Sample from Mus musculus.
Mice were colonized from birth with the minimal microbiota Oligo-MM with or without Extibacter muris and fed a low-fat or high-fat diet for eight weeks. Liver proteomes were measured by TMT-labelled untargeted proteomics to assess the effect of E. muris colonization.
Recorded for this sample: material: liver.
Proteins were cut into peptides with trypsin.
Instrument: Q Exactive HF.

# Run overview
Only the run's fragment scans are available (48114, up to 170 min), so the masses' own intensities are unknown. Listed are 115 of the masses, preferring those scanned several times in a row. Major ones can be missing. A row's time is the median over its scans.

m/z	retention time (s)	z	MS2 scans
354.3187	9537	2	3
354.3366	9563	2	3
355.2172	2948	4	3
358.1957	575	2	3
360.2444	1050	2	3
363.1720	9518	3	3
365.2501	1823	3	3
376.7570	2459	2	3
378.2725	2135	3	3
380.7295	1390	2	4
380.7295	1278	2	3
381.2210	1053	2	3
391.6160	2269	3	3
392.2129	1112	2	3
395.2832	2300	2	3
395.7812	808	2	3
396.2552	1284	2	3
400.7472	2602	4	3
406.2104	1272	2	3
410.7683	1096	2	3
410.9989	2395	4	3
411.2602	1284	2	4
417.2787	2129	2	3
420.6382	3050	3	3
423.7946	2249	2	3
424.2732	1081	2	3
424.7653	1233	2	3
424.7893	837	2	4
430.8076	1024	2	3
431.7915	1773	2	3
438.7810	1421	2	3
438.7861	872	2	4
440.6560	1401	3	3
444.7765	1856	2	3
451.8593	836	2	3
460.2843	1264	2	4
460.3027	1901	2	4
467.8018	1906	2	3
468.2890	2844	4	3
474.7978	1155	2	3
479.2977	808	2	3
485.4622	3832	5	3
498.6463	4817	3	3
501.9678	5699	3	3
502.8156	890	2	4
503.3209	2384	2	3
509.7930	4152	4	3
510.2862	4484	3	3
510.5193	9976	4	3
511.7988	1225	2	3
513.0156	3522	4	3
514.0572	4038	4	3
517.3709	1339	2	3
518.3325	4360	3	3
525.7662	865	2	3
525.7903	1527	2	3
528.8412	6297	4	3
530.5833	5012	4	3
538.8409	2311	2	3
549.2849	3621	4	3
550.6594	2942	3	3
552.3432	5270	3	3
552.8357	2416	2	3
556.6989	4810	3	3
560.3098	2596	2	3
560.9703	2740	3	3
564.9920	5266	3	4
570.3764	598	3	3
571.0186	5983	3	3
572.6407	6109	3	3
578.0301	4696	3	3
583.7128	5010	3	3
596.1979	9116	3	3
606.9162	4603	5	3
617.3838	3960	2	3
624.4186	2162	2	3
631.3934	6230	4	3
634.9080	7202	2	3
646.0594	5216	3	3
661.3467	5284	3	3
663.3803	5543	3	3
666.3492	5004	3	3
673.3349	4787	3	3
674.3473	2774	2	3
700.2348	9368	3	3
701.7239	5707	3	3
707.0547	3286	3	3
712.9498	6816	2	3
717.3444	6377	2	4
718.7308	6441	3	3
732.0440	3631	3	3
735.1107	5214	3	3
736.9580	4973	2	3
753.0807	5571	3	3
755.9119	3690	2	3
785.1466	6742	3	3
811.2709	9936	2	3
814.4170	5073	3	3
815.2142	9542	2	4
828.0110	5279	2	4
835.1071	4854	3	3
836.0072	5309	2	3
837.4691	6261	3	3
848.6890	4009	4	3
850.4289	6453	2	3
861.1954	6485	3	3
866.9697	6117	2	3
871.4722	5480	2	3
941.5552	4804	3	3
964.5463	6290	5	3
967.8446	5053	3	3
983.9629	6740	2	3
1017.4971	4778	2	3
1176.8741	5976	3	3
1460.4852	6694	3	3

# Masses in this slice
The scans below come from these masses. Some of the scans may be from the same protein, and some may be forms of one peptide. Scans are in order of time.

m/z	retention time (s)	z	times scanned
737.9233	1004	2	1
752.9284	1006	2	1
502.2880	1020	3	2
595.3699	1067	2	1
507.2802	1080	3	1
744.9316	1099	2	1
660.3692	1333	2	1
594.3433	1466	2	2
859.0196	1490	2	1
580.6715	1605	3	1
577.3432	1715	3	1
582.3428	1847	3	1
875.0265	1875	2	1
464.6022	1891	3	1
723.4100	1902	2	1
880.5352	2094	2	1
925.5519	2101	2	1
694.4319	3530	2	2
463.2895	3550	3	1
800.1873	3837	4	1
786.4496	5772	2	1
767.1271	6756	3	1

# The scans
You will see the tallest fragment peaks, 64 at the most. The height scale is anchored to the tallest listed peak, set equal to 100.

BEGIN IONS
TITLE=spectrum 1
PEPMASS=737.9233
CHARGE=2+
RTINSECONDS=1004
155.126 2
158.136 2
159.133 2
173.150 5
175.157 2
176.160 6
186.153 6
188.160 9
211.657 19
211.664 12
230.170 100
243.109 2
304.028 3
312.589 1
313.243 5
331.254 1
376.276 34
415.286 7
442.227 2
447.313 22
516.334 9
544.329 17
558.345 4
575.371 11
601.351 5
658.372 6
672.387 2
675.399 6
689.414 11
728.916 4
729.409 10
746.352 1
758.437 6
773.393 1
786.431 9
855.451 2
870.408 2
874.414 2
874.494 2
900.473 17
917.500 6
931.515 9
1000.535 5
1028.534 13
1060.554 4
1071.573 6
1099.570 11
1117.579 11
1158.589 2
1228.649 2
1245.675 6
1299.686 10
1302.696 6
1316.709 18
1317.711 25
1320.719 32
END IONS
Ions assigned:
376.28 y1
447.31 y2
575.37 y3
689.41 y4
874.49 y6
931.52 y7
1060.55 y8
1117.58 y9
415.29 b2
544.33 b3
601.35 b4
658.37 b5
786.43 b6
900.47 b7
1028.53 b8
1099.57 b9
558.35 y3-NH3
672.39 y4-NH3
442.23 b7-NH3++
516.33 a3
758.44 a6
1000.54 a8
1071.57 a9
728.92 prec-H2O++
729.41 prec-NH3++
243.11 internal-QN
230.17 tag ion
Best hit: K[TMT6plex]GEGGQNQAK[TMT6plex]
Confidence: 90%
Alternatives: [TMT6plex]-KGEGGQNQAK[TMT6plex] 10%
Same sequence; the site is what is uncertain.

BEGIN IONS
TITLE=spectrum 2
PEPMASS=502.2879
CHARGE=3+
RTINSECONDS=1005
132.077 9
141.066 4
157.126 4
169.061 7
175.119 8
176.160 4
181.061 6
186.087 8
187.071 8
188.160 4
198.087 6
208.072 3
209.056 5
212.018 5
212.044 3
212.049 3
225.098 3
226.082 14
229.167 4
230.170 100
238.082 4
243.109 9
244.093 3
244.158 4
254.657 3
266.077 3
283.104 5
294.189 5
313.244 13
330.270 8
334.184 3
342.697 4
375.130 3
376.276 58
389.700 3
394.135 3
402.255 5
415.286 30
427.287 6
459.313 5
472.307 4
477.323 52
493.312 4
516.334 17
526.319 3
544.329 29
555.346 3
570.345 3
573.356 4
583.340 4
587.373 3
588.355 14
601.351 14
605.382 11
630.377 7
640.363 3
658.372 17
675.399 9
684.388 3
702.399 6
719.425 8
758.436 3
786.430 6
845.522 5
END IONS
Ions assigned:
376.28 y1
477.32 y2
605.38 y3
719.43 y4
415.29 b2
544.33 b3
601.35 b4
658.37 b5
786.43 b6
459.31 y2-H2O
587.37 y3-H2O
588.36 y3-NH3
294.19 y3-H2O++
702.40 y4-NH3
526.32 b3-H2O
583.34 b4-H2O
640.36 b5-H2O
330.27 a1
516.33 a3
573.36 a4
630.38 a5
758.44 a6
169.06 internal-GE-H2O
186.09 internal-GQ
187.07 internal-GE
226.08 internal-GEG-H2O
243.11 internal-QN
244.09 internal-GEG
230.17 tag ion
Best hit: K[TMT6plex]GEGGQNQTK[TMT6plex]
Confidence: 98%

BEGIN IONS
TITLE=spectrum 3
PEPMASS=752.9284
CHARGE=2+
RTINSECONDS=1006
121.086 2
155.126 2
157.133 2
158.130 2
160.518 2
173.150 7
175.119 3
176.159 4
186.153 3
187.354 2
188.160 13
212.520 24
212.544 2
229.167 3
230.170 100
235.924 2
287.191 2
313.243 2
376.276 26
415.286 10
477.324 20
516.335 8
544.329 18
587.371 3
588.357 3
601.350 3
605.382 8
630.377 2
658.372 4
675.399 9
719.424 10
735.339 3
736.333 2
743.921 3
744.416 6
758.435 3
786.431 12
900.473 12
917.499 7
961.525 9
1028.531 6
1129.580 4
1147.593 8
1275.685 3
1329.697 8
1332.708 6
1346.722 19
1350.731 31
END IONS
Same neutral mass as scan 2, at another charge and at about the same time. The peaks in common include that scan's b3, b4, b5, b6, y1, y2, y3 and y4.
Ions assigned:
376.28 y1
477.32 y2
605.38 y3
719.42 y4
961.53 y7
1147.59 y9
415.29 b2
544.33 b3
601.35 b4
658.37 b5
786.43 b6
900.47 b7
1028.53 b8
1129.58 b9
587.37 y3-H2O
588.36 y3-NH3
516.34 a3
630.38 a5
758.44 a6
743.92 prec-H2O++
744.42 prec-NH3++
230.17 tag ion
Best hit: K[TMT6plex]GEGGQNQTK[TMT6plex]
Confidence: 90%
Alternatives: [TMT6plex]-KGEGGQNQTK[TMT6plex] 10%
Same sequence; the site is what is uncertain.

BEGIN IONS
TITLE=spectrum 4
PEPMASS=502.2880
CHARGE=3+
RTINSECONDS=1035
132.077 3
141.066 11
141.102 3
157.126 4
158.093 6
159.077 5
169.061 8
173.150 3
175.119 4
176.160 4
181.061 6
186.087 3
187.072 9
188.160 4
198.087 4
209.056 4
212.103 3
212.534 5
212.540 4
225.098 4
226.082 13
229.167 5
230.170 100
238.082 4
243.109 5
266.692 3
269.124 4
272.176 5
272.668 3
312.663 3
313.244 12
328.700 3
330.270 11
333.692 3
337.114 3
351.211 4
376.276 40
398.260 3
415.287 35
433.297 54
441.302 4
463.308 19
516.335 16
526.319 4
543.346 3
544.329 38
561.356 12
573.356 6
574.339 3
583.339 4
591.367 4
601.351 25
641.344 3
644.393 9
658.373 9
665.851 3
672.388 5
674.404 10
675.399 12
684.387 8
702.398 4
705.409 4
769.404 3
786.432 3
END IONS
Ions assigned:
376.28 y1
433.30 y2
561.36 y3
675.40 y4
415.29 b2
544.33 b3
272.67 b3++
601.35 b4
702.40 b5
543.35 y3-H2O
658.37 y4-NH3
786.43 y5-NH3
398.26 b2-NH3
526.32 b3-H2O
583.34 b4-H2O
684.39 b5-H2O
330.27 a1
516.34 a3
573.36 a4
674.40 a5
141.07 internal-GT-H2O
158.09 internal-QG-CO
159.08 internal-GT
169.06 internal-GE-H2O
186.09 internal-QG
187.07 internal-GE
243.11 internal-QN
230.17 tag ion
Best hit: K[TMT6plex]GEGTQNQGK[TMT6plex]
Confidence: 95%

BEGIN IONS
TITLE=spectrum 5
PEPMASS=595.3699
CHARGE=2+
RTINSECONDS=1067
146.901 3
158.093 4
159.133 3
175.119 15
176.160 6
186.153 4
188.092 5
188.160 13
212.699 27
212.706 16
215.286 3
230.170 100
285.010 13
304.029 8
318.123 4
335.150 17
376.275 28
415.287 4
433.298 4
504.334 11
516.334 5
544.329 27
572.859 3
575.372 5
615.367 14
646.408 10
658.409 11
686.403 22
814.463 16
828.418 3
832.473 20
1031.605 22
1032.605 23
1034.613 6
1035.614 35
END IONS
Ions assigned:
376.28 y1
504.33 y2
575.37 y3
646.41 y4
832.47 y6
415.29 b2
544.33 b3
615.37 b4
686.40 b5
814.46 b6
516.33 a3
658.41 a5
230.17 tag ion
Best hit: [TMT6plex]-KGEAAQK[TMT6plex]
Confidence: 65%
Alternatives: K[TMT6plex]GEAAQK[TMT6plex] 25%
Same sequence; the site is what is uncertain.

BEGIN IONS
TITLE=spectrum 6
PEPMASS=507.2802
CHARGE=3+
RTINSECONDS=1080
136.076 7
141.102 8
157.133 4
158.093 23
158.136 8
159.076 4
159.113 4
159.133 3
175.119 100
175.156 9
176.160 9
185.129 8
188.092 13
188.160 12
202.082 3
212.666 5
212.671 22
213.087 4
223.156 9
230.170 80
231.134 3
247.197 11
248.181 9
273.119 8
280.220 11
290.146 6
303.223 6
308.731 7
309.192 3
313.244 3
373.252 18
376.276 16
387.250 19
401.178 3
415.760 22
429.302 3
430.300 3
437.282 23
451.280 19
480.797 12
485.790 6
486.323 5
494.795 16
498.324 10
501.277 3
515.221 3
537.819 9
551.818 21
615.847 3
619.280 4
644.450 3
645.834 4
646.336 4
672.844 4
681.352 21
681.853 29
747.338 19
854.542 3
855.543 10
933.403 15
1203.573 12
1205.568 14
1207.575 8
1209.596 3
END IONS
Ions assigned:
175.12 y1
290.15 y2
619.28 y5
747.34 y7
933.40 y9
644.45 b2
387.25 b3++
415.76 b4++
451.28 b5++
494.80 b6++
551.82 b7++
615.85 b8++
158.09 y1-NH3
273.12 y2-NH3
401.18 y3-NH3
515.22 y4-NH3
485.79 b6-H2O++
501.28 prec-H2O+++
230.17 tag ion
Best hit: [TMT6plex]-K[TMT6plex]GEGASNQN[Deamidated]R
Confidence: 99%

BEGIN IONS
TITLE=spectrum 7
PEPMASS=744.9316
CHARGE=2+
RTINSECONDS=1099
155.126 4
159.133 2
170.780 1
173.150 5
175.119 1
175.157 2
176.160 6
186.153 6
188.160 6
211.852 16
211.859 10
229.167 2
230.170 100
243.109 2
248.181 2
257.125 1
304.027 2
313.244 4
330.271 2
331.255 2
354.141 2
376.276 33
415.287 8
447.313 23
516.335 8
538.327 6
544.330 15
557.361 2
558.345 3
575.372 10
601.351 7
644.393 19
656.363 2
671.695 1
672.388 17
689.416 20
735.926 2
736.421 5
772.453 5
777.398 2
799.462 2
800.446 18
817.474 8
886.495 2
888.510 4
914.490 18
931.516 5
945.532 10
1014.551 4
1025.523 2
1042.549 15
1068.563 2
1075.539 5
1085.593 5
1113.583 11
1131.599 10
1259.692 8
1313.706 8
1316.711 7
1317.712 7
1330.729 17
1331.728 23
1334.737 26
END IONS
Ions assigned:
376.28 y1
447.31 y2
575.37 y3
689.42 y4
817.47 y5
888.51 y6
945.53 y7
1131.60 y9
415.29 b2
544.33 b3
601.35 b4
672.39 b5
800.45 b6
914.49 b7
1042.55 b8
1113.58 b9
557.36 y3-H2O
558.35 y3-NH3
1025.52 b8-NH3
330.27 a1
516.34 a3
644.39 a5
772.45 a6
886.50 a7
1014.55 a8
1085.59 a9
735.93 prec-H2O++
736.42 prec-NH3++
243.11 internal-QN
257.13 internal-GAQ
230.17 tag ion
Best hit: K[TMT6plex]GEGAQNQAK[TMT6plex]
Confidence: 85%
Alternatives: [TMT6plex]-KGEGAQNQAK[TMT6plex] 15%
Same sequence; the site is what is uncertain.

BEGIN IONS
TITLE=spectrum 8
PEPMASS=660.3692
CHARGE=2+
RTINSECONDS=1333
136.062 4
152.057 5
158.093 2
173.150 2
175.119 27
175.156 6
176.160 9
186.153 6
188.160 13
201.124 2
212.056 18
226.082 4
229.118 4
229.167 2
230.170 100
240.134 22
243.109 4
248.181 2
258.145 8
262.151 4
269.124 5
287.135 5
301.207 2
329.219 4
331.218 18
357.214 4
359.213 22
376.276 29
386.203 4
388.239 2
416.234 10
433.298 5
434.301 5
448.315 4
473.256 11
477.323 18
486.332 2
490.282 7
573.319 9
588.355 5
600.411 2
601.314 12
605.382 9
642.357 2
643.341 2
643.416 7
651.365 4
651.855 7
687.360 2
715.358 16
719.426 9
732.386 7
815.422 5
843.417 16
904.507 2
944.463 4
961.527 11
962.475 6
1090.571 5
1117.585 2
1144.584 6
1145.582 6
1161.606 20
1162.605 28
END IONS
Against scan 2, this peptide measures about 185.12 Da lighter. The peaks in common include that scan's y1, y2, y3 and y4. Moved by the same mass: that scan's b3 to 359.21 (b1 here), b4 to 416.23 (b2 here), b5 to 473.26 (b3 here), b6 to 601.31 (b4 here).
Ions assigned:
376.28 y1
477.32 y2
605.38 y3
719.43 y4
904.51 y6
961.53 y7
359.21 b1
416.23 b2
473.26 b3
601.31 b4
715.36 b5
843.42 b6
944.46 b7
588.36 y3-NH3
331.22 a1
388.24 a2
573.32 a4
687.36 a5
815.42 a6
651.37 prec-H2O++
651.86 prec-NH3++
243.11 internal-GGQ
230.17 tag ion
Best hit: [TMT6plex]-EGGQNQTK[TMT6plex]
Confidence: 99%

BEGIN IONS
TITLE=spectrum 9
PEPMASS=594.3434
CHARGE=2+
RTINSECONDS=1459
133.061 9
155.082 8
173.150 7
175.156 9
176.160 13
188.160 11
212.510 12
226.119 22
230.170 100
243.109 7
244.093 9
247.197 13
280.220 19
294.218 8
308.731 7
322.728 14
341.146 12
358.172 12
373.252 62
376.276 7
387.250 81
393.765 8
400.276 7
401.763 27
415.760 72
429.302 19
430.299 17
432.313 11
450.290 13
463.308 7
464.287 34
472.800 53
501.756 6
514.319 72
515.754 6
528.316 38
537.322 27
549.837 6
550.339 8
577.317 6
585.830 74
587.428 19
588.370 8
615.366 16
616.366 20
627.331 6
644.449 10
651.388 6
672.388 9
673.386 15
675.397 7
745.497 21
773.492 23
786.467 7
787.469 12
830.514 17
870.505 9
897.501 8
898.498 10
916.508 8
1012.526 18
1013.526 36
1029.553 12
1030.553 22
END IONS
Ions assigned:
133.06 y1
358.17 y3
587.43 b1
644.45 b2
773.49 b3
830.51 b4
415.76 b4++
464.29 b5++
528.32 b6++
243.11 y2-H2O
244.09 y2-NH3
341.15 y3-NH3
745.50 a3
585.83 prec-NH3++
230.17 tag ion
Best hit: [TMT6plex]-K[TMT6plex]GEGPQN
Confidence: 98%

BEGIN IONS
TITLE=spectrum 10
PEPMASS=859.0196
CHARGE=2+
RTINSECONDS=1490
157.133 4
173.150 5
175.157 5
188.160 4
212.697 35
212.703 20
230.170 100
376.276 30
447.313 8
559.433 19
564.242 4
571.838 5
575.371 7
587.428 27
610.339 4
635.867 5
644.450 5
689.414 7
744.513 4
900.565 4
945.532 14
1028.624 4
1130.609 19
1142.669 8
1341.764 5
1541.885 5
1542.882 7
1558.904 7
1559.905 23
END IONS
Ions assigned:
376.28 y1
447.31 y2
575.37 y3
689.41 y4
945.53 y7
1130.61 y9
587.43 b1
644.45 b2
900.57 b5
1028.62 b6
1142.67 b7
571.84 b7++
635.87 b8++
1341.76 b9
559.43 a1
744.51 a3
230.17 tag ion
Best hit: [TMT6plex]-K[TMT6plex]GQGAQNQAK[TMT6plex]
Confidence: 99%

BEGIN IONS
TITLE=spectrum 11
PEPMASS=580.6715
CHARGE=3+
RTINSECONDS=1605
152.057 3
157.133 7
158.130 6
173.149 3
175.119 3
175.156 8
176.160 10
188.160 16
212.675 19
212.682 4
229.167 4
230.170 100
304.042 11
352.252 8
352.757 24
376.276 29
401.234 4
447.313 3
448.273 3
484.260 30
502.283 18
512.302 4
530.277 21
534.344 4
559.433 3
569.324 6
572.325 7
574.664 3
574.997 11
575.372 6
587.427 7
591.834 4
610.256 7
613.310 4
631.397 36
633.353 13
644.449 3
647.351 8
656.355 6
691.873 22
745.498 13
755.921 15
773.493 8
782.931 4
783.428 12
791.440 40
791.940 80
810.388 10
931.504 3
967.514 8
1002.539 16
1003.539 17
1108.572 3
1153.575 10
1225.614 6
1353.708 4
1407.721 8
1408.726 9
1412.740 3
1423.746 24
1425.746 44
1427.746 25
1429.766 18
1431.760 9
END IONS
Ions assigned: -
Best hit: no reliable match

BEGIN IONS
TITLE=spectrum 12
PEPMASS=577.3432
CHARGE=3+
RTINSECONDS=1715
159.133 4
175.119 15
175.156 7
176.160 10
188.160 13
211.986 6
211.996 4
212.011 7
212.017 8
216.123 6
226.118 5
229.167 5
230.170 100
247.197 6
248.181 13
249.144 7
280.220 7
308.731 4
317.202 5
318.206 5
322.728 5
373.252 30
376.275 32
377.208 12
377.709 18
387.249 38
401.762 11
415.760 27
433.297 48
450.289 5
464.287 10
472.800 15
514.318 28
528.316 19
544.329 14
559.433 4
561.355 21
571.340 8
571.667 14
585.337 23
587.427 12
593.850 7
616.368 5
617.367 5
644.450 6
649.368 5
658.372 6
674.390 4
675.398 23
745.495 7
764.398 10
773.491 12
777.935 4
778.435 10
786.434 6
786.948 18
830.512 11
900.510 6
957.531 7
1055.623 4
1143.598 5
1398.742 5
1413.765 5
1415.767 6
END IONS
Against scan 9, this peptide measures about 542.34 Da heavier. The peaks in common include scan 9's b1, b2, b3, b4, b4++, b5++ and b6++. Shifted by that mass: scan 9's y1 to 675.40 (y4 here), y3 to 900.51 (y6 here).
Ions assigned:
376.28 y1
433.30 y2
561.36 y3
675.40 y4
900.51 y6
957.53 y7
1143.60 y9
587.43 b1
644.45 b2
322.73 b2++
773.49 b3
387.25 b3++
830.51 b4
415.76 b4++
464.29 b5++
1055.62 b6
528.32 b6++
585.34 b7++
649.37 b8++
544.33 y3-NH3
658.37 y4-NH3
786.43 y5-NH3
559.43 a1
745.50 a3
571.34 prec-H2O+++
571.67 prec-NH3+++
226.12 internal-PQ
230.17 tag ion
Best hit: [TMT6plex]-K[TMT6plex]GEGPQNQGK[TMT6plex]
Confidence: 99%

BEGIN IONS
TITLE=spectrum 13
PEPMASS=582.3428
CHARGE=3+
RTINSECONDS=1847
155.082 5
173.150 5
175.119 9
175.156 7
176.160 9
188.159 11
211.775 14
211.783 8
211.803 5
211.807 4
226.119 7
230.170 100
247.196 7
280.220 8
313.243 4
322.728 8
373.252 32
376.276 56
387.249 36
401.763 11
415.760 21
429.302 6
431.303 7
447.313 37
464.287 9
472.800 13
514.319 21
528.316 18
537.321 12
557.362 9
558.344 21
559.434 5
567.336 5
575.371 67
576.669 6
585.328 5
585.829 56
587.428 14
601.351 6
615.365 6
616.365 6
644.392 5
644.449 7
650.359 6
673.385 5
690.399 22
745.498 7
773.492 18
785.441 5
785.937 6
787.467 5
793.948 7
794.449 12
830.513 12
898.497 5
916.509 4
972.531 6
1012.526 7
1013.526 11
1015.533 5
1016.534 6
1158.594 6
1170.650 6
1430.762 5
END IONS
Against scan 9, this peptide measures about 557.33 Da heavier. Shared peaks include scan 9's b1, b2, b3, b4, b4++, b5++ and b6++. Shifted by that mass: scan 9's y1 to 690.40 (y4 here).
Ions assigned:
376.28 y1
447.31 y2
575.37 y3
690.40 y4
972.53 y7
1158.59 y9
587.43 b1
644.45 b2
322.73 b2++
773.49 b3
387.25 b3++
830.51 b4
415.76 b4++
464.29 b5++
528.32 b6++
1170.65 b7
585.83 b7++
429.30 y2-H2O
557.36 y3-H2O
558.34 y3-NH3
559.43 a1
745.50 a3
576.67 prec-NH3+++
155.08 internal-GP
226.12 internal-PQ
230.17 tag ion
Best hit: [TMT6plex]-K[TMT6plex]GEGPQN[Deamidated]QAK[TMT6plex]
Confidence: 99%

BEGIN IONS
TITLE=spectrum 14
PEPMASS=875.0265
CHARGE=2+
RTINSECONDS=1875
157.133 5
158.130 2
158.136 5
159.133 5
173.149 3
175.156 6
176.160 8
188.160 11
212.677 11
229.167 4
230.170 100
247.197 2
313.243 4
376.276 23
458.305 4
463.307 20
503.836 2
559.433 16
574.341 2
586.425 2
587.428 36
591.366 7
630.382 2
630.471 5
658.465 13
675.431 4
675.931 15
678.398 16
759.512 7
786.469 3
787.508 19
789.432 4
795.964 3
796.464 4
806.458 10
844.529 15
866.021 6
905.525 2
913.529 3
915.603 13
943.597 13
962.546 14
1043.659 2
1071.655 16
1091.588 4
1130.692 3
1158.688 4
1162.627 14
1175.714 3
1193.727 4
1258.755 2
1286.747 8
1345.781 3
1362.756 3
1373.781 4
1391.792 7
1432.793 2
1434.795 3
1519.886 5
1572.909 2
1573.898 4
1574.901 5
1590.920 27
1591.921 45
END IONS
Ions assigned:
376.28 y1
463.31 y2
591.37 y3
678.40 y4
806.46 y5
905.53 y6
962.55 y7
1091.59 y8
1162.63 y9
587.43 b1
658.47 b2
787.51 b3
844.53 b4
943.60 b5
1071.66 b6
1158.69 b7
1286.75 b8
1373.78 b9
574.34 y3-NH3
789.43 y5-NH3
559.43 a1
630.47 a2
759.51 a3
915.60 a5
1043.66 a6
1130.69 a7
1258.76 a8
1345.78 a9
866.02 prec-H2O++
230.17 tag ion
Best hit: [TMT6plex]-K[TMT6plex]AEGVQSQSK[TMT6plex]
Confidence: 99%

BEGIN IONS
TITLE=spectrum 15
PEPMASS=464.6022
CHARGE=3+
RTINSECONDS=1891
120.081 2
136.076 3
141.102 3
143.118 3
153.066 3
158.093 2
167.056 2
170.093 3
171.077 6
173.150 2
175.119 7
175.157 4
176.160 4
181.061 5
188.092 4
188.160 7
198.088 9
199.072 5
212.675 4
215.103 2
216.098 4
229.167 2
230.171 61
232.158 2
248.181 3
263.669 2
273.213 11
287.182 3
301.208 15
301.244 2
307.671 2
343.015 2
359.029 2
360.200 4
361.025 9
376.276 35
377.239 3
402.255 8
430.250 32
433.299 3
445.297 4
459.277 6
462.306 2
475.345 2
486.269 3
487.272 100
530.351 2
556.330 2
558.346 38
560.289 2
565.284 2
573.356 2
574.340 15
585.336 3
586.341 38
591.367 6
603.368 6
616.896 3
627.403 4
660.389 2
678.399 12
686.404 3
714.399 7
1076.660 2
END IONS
Against scan 14, this peptide measures about 357.25 Da lighter. The peaks in common include that scan's y1, y3 and y4. Moved by the same mass: that scan's b2 to 301.21 (b1 here), b3 to 430.25 (b2 here), b4 to 487.27 (b3 here), b5 to 586.34 (b4 here), b6 to 714.40 (b5 here).
Ions assigned:
376.28 y1
232.16 y2++
591.37 y3
678.40 y4
301.21 b1
430.25 b2
487.27 b3
586.34 b4
714.40 b5
445.30 y2-H2O
573.36 y3-H2O
574.34 y3-NH3
287.18 y3-H2O++
660.39 y4-H2O
273.21 a1
402.26 a2
459.28 a3
558.35 a4
686.40 a5
198.09 internal-QS-H2O
216.10 internal-QS
230.17 tag ion
Best hit: [TMT6plex]-AEGVQSQSK[TMT6plex]
Confidence: 99%

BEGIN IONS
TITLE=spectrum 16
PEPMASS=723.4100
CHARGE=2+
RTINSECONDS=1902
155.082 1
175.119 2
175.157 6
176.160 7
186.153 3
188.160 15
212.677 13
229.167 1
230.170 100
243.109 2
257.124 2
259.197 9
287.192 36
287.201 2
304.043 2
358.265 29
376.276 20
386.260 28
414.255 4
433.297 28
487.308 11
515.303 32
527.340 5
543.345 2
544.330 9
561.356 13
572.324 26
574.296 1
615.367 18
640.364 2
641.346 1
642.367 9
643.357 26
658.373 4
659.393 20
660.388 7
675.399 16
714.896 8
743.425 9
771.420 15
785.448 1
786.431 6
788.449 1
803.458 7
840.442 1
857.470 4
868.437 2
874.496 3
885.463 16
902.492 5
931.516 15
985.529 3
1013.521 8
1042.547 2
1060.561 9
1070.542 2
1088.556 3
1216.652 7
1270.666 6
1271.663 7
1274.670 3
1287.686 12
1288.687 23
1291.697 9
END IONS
Ions assigned:
376.28 y1
433.30 y2
561.36 y3
675.40 y4
803.46 y5
874.50 y6
931.52 y7
1060.56 y8
287.19 b1
386.26 b2
515.30 b3
572.32 b4
643.36 b5
771.42 b6
885.46 b7
1013.52 b8
1070.54 b9
543.35 y3-H2O
544.33 y3-NH3
658.37 y4-NH3
786.43 y5-NH3
857.47 y6-NH3
1042.55 y8-H2O
868.44 b7-NH3
259.20 a1
358.27 a2
487.31 a3
615.37 a5
743.43 a6
985.53 a8
714.90 prec-NH3++
243.11 internal-QN
257.12 internal-GAQ
230.17 tag ion
Best hit: [TMT6plex]-GVEGAQNQGK[TMT6plex]
Confidence: 99%

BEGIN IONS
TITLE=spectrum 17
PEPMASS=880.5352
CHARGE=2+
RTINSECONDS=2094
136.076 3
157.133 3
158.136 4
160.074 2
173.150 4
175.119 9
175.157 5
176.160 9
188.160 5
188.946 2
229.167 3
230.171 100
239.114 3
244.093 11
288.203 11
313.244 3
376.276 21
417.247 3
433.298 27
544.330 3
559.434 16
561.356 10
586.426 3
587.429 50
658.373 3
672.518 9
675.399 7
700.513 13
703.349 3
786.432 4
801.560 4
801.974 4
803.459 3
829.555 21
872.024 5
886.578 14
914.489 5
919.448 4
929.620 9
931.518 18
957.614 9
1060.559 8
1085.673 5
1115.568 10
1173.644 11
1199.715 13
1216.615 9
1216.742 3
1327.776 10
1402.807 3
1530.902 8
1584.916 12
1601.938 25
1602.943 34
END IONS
Ions assigned:
376.28 y1
433.30 y2
561.36 y3
675.40 y4
803.46 y5
931.52 y7
1060.56 y8
1173.64 y9
587.43 b1
700.51 b2
829.56 b3
886.58 b4
957.61 b5
1085.67 b6
1199.72 b7
1327.78 b8
544.33 y3-NH3
658.37 y4-NH3
786.43 y5-NH3
914.49 y7-NH3
559.43 a1
672.52 a2
801.56 a3
929.62 a5
872.02 prec-NH3++
230.17 tag ion
Best hit: [TMT6plex]-K[TMT6plex]IEGAQNQGK[TMT6plex]
Confidence: 99%

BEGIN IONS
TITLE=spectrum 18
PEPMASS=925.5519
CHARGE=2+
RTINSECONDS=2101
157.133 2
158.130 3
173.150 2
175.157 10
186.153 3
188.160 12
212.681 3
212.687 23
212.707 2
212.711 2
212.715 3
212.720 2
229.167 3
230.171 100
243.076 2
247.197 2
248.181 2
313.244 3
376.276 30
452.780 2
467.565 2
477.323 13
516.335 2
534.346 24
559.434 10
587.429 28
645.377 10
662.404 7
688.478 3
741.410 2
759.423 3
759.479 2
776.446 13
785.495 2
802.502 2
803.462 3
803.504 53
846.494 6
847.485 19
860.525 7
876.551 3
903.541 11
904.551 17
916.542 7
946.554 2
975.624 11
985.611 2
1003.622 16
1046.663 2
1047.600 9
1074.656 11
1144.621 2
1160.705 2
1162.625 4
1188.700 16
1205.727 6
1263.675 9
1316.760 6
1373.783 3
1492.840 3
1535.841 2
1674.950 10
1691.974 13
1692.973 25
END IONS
Ions assigned:
376.28 y1
477.32 y2
534.35 y3
662.40 y4
776.45 y5
847.49 y6
946.55 y7
1047.60 y8
1162.63 y9
1263.68 y10
587.43 b1
688.48 b2
803.50 b3
904.55 b4
1003.62 b5
1074.66 b6
1188.70 b7
1316.76 b8
1373.78 b9
516.34 y3-H2O
645.38 y4-NH3
759.42 y5-NH3
1144.62 y9-H2O
785.50 b3-H2O
985.61 b5-H2O
559.43 a1
876.55 a4
975.62 a5
1046.66 a6
1160.71 a7
916.54 prec-H2O++
230.17 tag ion
Best hit: [TMT6plex]-K[TMT6plex]TDTVANQGTK[TMT6plex]
Confidence: 99%

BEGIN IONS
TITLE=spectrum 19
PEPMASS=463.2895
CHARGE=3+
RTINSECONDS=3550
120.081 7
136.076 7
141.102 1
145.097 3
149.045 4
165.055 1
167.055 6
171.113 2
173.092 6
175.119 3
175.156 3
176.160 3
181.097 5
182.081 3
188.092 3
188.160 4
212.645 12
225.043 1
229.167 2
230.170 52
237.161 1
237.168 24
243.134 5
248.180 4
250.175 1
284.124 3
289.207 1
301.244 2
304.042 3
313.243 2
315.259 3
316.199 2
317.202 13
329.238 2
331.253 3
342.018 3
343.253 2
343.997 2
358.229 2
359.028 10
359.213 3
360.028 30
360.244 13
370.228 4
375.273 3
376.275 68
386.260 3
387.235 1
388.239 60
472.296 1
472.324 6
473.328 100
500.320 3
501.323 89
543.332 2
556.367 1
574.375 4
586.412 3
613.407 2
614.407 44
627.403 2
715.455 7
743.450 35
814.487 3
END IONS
Ions assigned:
376.28 y1
473.33 y2
237.17 y2++
574.38 y3
317.20 b1
388.24 b2
501.32 b3
614.41 b4
743.45 b5
814.49 b6
556.37 y3-H2O
627.40 y4-H2O
370.23 b2-H2O
289.21 a1
360.24 a2
586.41 a4
715.46 a5
145.10 internal-AT-CO
173.09 internal-AT
243.13 internal-LE
230.17 tag ion
Best hit: [TMT6plex]-SAILEATPK[TMT6plex]
Confidence: 99%

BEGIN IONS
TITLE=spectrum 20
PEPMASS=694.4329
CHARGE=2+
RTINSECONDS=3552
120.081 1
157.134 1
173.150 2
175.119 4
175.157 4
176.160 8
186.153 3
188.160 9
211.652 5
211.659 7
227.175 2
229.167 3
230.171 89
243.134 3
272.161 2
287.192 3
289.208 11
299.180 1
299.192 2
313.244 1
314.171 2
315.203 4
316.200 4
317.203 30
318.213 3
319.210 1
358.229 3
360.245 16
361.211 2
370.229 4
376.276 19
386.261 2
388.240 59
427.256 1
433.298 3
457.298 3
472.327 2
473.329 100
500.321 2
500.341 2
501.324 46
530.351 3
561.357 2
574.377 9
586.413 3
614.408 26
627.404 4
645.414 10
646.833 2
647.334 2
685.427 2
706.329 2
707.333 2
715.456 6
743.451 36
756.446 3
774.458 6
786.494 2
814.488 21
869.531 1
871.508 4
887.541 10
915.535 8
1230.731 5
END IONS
The same neutral mass as scan 19, at another charge and at about the same time. Recurring here: scan 19's b2, b3, b4, b5, b6, y1, y2 and y3.
Ions assigned:
376.28 y1
473.33 y2
574.38 y3
645.41 y4
774.46 y5
887.54 y6
317.20 b1
388.24 b2
501.32 b3
614.41 b4
743.45 b5
814.49 b6
915.54 b7
627.40 y4-H2O
756.45 y5-H2O
869.53 y6-H2O
370.23 b2-H2O
289.21 a1
360.25 a2
586.41 a4
715.46 a5
786.49 a6
685.43 prec-H2O++
227.18 internal-IL
243.13 internal-LE
314.17 internal-LEA
427.26 internal-AILE
230.17 tag ion
Best hit: [TMT6plex]-SAILEATPK[TMT6plex]
Confidence: 99%

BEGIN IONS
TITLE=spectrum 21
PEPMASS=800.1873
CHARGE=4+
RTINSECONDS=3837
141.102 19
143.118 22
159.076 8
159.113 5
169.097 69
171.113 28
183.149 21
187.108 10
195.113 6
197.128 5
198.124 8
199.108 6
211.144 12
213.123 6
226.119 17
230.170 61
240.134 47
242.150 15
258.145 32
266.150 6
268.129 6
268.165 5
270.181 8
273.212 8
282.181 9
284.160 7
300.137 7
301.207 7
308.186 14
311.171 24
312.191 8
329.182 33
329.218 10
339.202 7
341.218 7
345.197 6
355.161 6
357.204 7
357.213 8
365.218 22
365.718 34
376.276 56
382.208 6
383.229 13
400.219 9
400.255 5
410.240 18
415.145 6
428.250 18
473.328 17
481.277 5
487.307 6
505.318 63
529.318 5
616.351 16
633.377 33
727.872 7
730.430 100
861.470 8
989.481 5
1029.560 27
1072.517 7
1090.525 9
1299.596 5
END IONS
Ions assigned:
376.28 y1
505.32 y2
633.38 y3
730.43 y4
365.72 y4++
861.47 y5
1029.56 y7
187.11 b2
258.15 b3
357.21 b4
428.25 b5
487.31 y2-H2O
616.35 y3-NH3
308.19 y3-H2O++
357.20 y4-NH3++
169.10 b2-H2O
240.13 b3-H2O
339.20 b4-H2O
410.24 b5-H2O
159.11 a2
329.22 a4
400.26 a5
143.12 internal-AV-CO
159.08 internal-SA
171.11 internal-AV
183.15 internal-PI-CO
197.13 internal-VP
198.12 internal-PQ-CO
199.11 internal-PT
211.14 internal-PI
226.12 internal-PQ
242.15 internal-AVA
268.17 internal-VAP
270.18 internal-VAV
282.18 internal-PIA
300.14 internal-PAM
312.19 internal-TPI
329.18 internal-SAVA
341.22 internal-AVAV
355.16 internal-PQE
383.23 internal-TPIA
230.17 tag ion
Best hit: VSAVAVAPTSVHSSVGHTPIATVPAMPQEK[TMT6plex]
Confidence: 90%

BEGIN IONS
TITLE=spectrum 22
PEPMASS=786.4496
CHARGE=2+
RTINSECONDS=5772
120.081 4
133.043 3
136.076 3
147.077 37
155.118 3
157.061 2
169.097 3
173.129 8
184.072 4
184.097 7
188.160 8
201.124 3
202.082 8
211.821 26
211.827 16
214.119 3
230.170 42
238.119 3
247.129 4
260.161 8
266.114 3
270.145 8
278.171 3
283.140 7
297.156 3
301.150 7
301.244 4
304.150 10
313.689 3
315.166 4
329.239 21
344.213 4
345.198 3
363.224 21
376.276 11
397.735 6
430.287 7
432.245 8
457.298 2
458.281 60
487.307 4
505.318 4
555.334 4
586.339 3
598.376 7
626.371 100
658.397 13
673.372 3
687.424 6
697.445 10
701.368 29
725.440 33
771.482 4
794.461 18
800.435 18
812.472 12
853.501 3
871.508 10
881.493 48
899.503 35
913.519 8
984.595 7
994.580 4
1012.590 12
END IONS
Ions assigned:
147.08 y1
260.16 y2
329.24 b1
458.28 b2
555.33 b3
626.37 b4
725.44 b5
812.47 b6
899.50 b7
1012.59 b8
794.46 b6-H2O
881.49 b7-H2O
994.58 b8-H2O
301.24 a1
430.29 a2
598.38 a4
697.45 a5
871.51 a7
984.60 a8
169.10 internal-PA
173.13 internal-SI-CO
184.07 internal-NS-H2O
201.12 internal-SI
202.08 internal-NS
214.12 internal-VN
283.14 internal-VNS-H2O
297.16 internal-NSI-H2O
301.15 internal-VNS
315.17 internal-NSI
230.17 tag ion
Best hit: [TMT6plex]-VEPAVSSIVNSIQ
Confidence: 99%

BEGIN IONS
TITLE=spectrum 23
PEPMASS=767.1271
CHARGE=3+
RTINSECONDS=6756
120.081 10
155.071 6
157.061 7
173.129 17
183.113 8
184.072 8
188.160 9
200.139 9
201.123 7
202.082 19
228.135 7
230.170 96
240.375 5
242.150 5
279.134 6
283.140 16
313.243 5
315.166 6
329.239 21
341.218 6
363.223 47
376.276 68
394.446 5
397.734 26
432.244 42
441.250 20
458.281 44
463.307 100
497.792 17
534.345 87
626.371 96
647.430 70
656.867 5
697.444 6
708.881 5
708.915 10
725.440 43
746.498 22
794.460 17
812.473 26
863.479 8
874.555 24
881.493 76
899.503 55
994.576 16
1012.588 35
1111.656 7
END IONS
Relative to scan 22, this peptide measures about 727.47 Da heavier. The peaks in common include scan 22's b1, b2, b4, b5, b6, b7 and b8. Moved by the same mass: scan 22's y1 to 874.56 (y6 here).
Ions assigned:
376.28 y1
463.31 y2
534.35 y3
647.43 y4
746.50 y5
874.56 y6
329.24 b1
458.28 b2
626.37 b4
725.44 b5
812.47 b6
899.50 b7
1012.59 b8
1111.66 b9
794.46 b6-H2O
881.49 b7-H2O
994.58 b8-H2O
697.44 a5
173.13 internal-SI-CO
183.11 internal-SI-H2O
184.07 internal-NS-H2O
200.14 internal-QV-CO
201.12 internal-SI
202.08 internal-NS
228.14 internal-QV
242.15 internal-IQ
315.17 internal-NSI
341.22 internal-IQV
230.17 tag ion
Best hit: [TMT6plex]-VEPAVSSIVNSIQVLASK[TMT6plex]
Confidence: 99%

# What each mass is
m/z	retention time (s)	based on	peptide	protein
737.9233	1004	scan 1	K[TMT6plex]GEGGQNQAK[TMT6plex] (site uncertain)	Rrbp1
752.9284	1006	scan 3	K[TMT6plex]GEGGQNQTK[TMT6plex] (site uncertain)	Rrbp1
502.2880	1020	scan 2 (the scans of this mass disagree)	K[TMT6plex]GEGGQNQTK[TMT6plex]	Rrbp1
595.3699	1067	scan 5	[TMT6plex]-KGEAAQK[TMT6plex] (site uncertain)	Rrbp1
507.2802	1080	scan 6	[TMT6plex]-K[TMT6plex]GEGASNQN[Deamidated]R	Rrbp1
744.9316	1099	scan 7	K[TMT6plex]GEGAQNQAK[TMT6plex] (site uncertain)	Rrbp1
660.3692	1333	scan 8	[TMT6plex]-EGGQNQTK[TMT6plex]	Rrbp1
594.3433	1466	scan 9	[TMT6plex]-K[TMT6plex]GEGPQN	Rrbp1
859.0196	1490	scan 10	[TMT6plex]-K[TMT6plex]GQGAQNQAK[TMT6plex]	Rrbp1
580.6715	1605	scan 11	unassigned	-
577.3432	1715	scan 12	[TMT6plex]-K[TMT6plex]GEGPQNQGK[TMT6plex]	Rrbp1
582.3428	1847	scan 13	[TMT6plex]-K[TMT6plex]GEGPQN[Deamidated]QAK[TMT6plex]	Rrbp1
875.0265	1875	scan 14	[TMT6plex]-K[TMT6plex]AEGVQSQSK[TMT6plex]	Rrbp1
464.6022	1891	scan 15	[TMT6plex]-AEGVQSQSK[TMT6plex]	Rrbp1
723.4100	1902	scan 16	[TMT6plex]-GVEGAQNQGK[TMT6plex]	Rrbp1
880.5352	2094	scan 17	[TMT6plex]-K[TMT6plex]IEGAQNQGK[TMT6plex]	Rrbp1
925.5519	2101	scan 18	[TMT6plex]-K[TMT6plex]TDTVANQGTK[TMT6plex]	Rrbp1
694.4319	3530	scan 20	[TMT6plex]-SAILEATPK[TMT6plex]	Rrbp1
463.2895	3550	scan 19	[TMT6plex]-SAILEATPK[TMT6plex]	Rrbp1
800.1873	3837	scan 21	VSAVAVAPTSVHSSVGHTPIATVPAMPQEK[TMT6plex]	Rrbp1
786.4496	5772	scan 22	[TMT6plex]-VEPAVSSIVNSIQ	Rrbp1
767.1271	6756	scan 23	[TMT6plex]-VEPAVSSIVNSIQVLASK[TMT6plex]	Rrbp1

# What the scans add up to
- Scans 1, 2, 3, 4, 5, 6, 7, 8, 9, 10, 12, 13, 14, 15, 16, 17, 18, 19, 20, 21, 22 and 23: 20 peptides of Ribosome-binding protein 1 (Rrbp1, Q99PL5). These scans cover residues 102-131, 149-175, 200-209, 220-229, 260-269, 381-390, 401-427, 431-440, 662-671, 702-721 and 732-752 of its 1605 residues.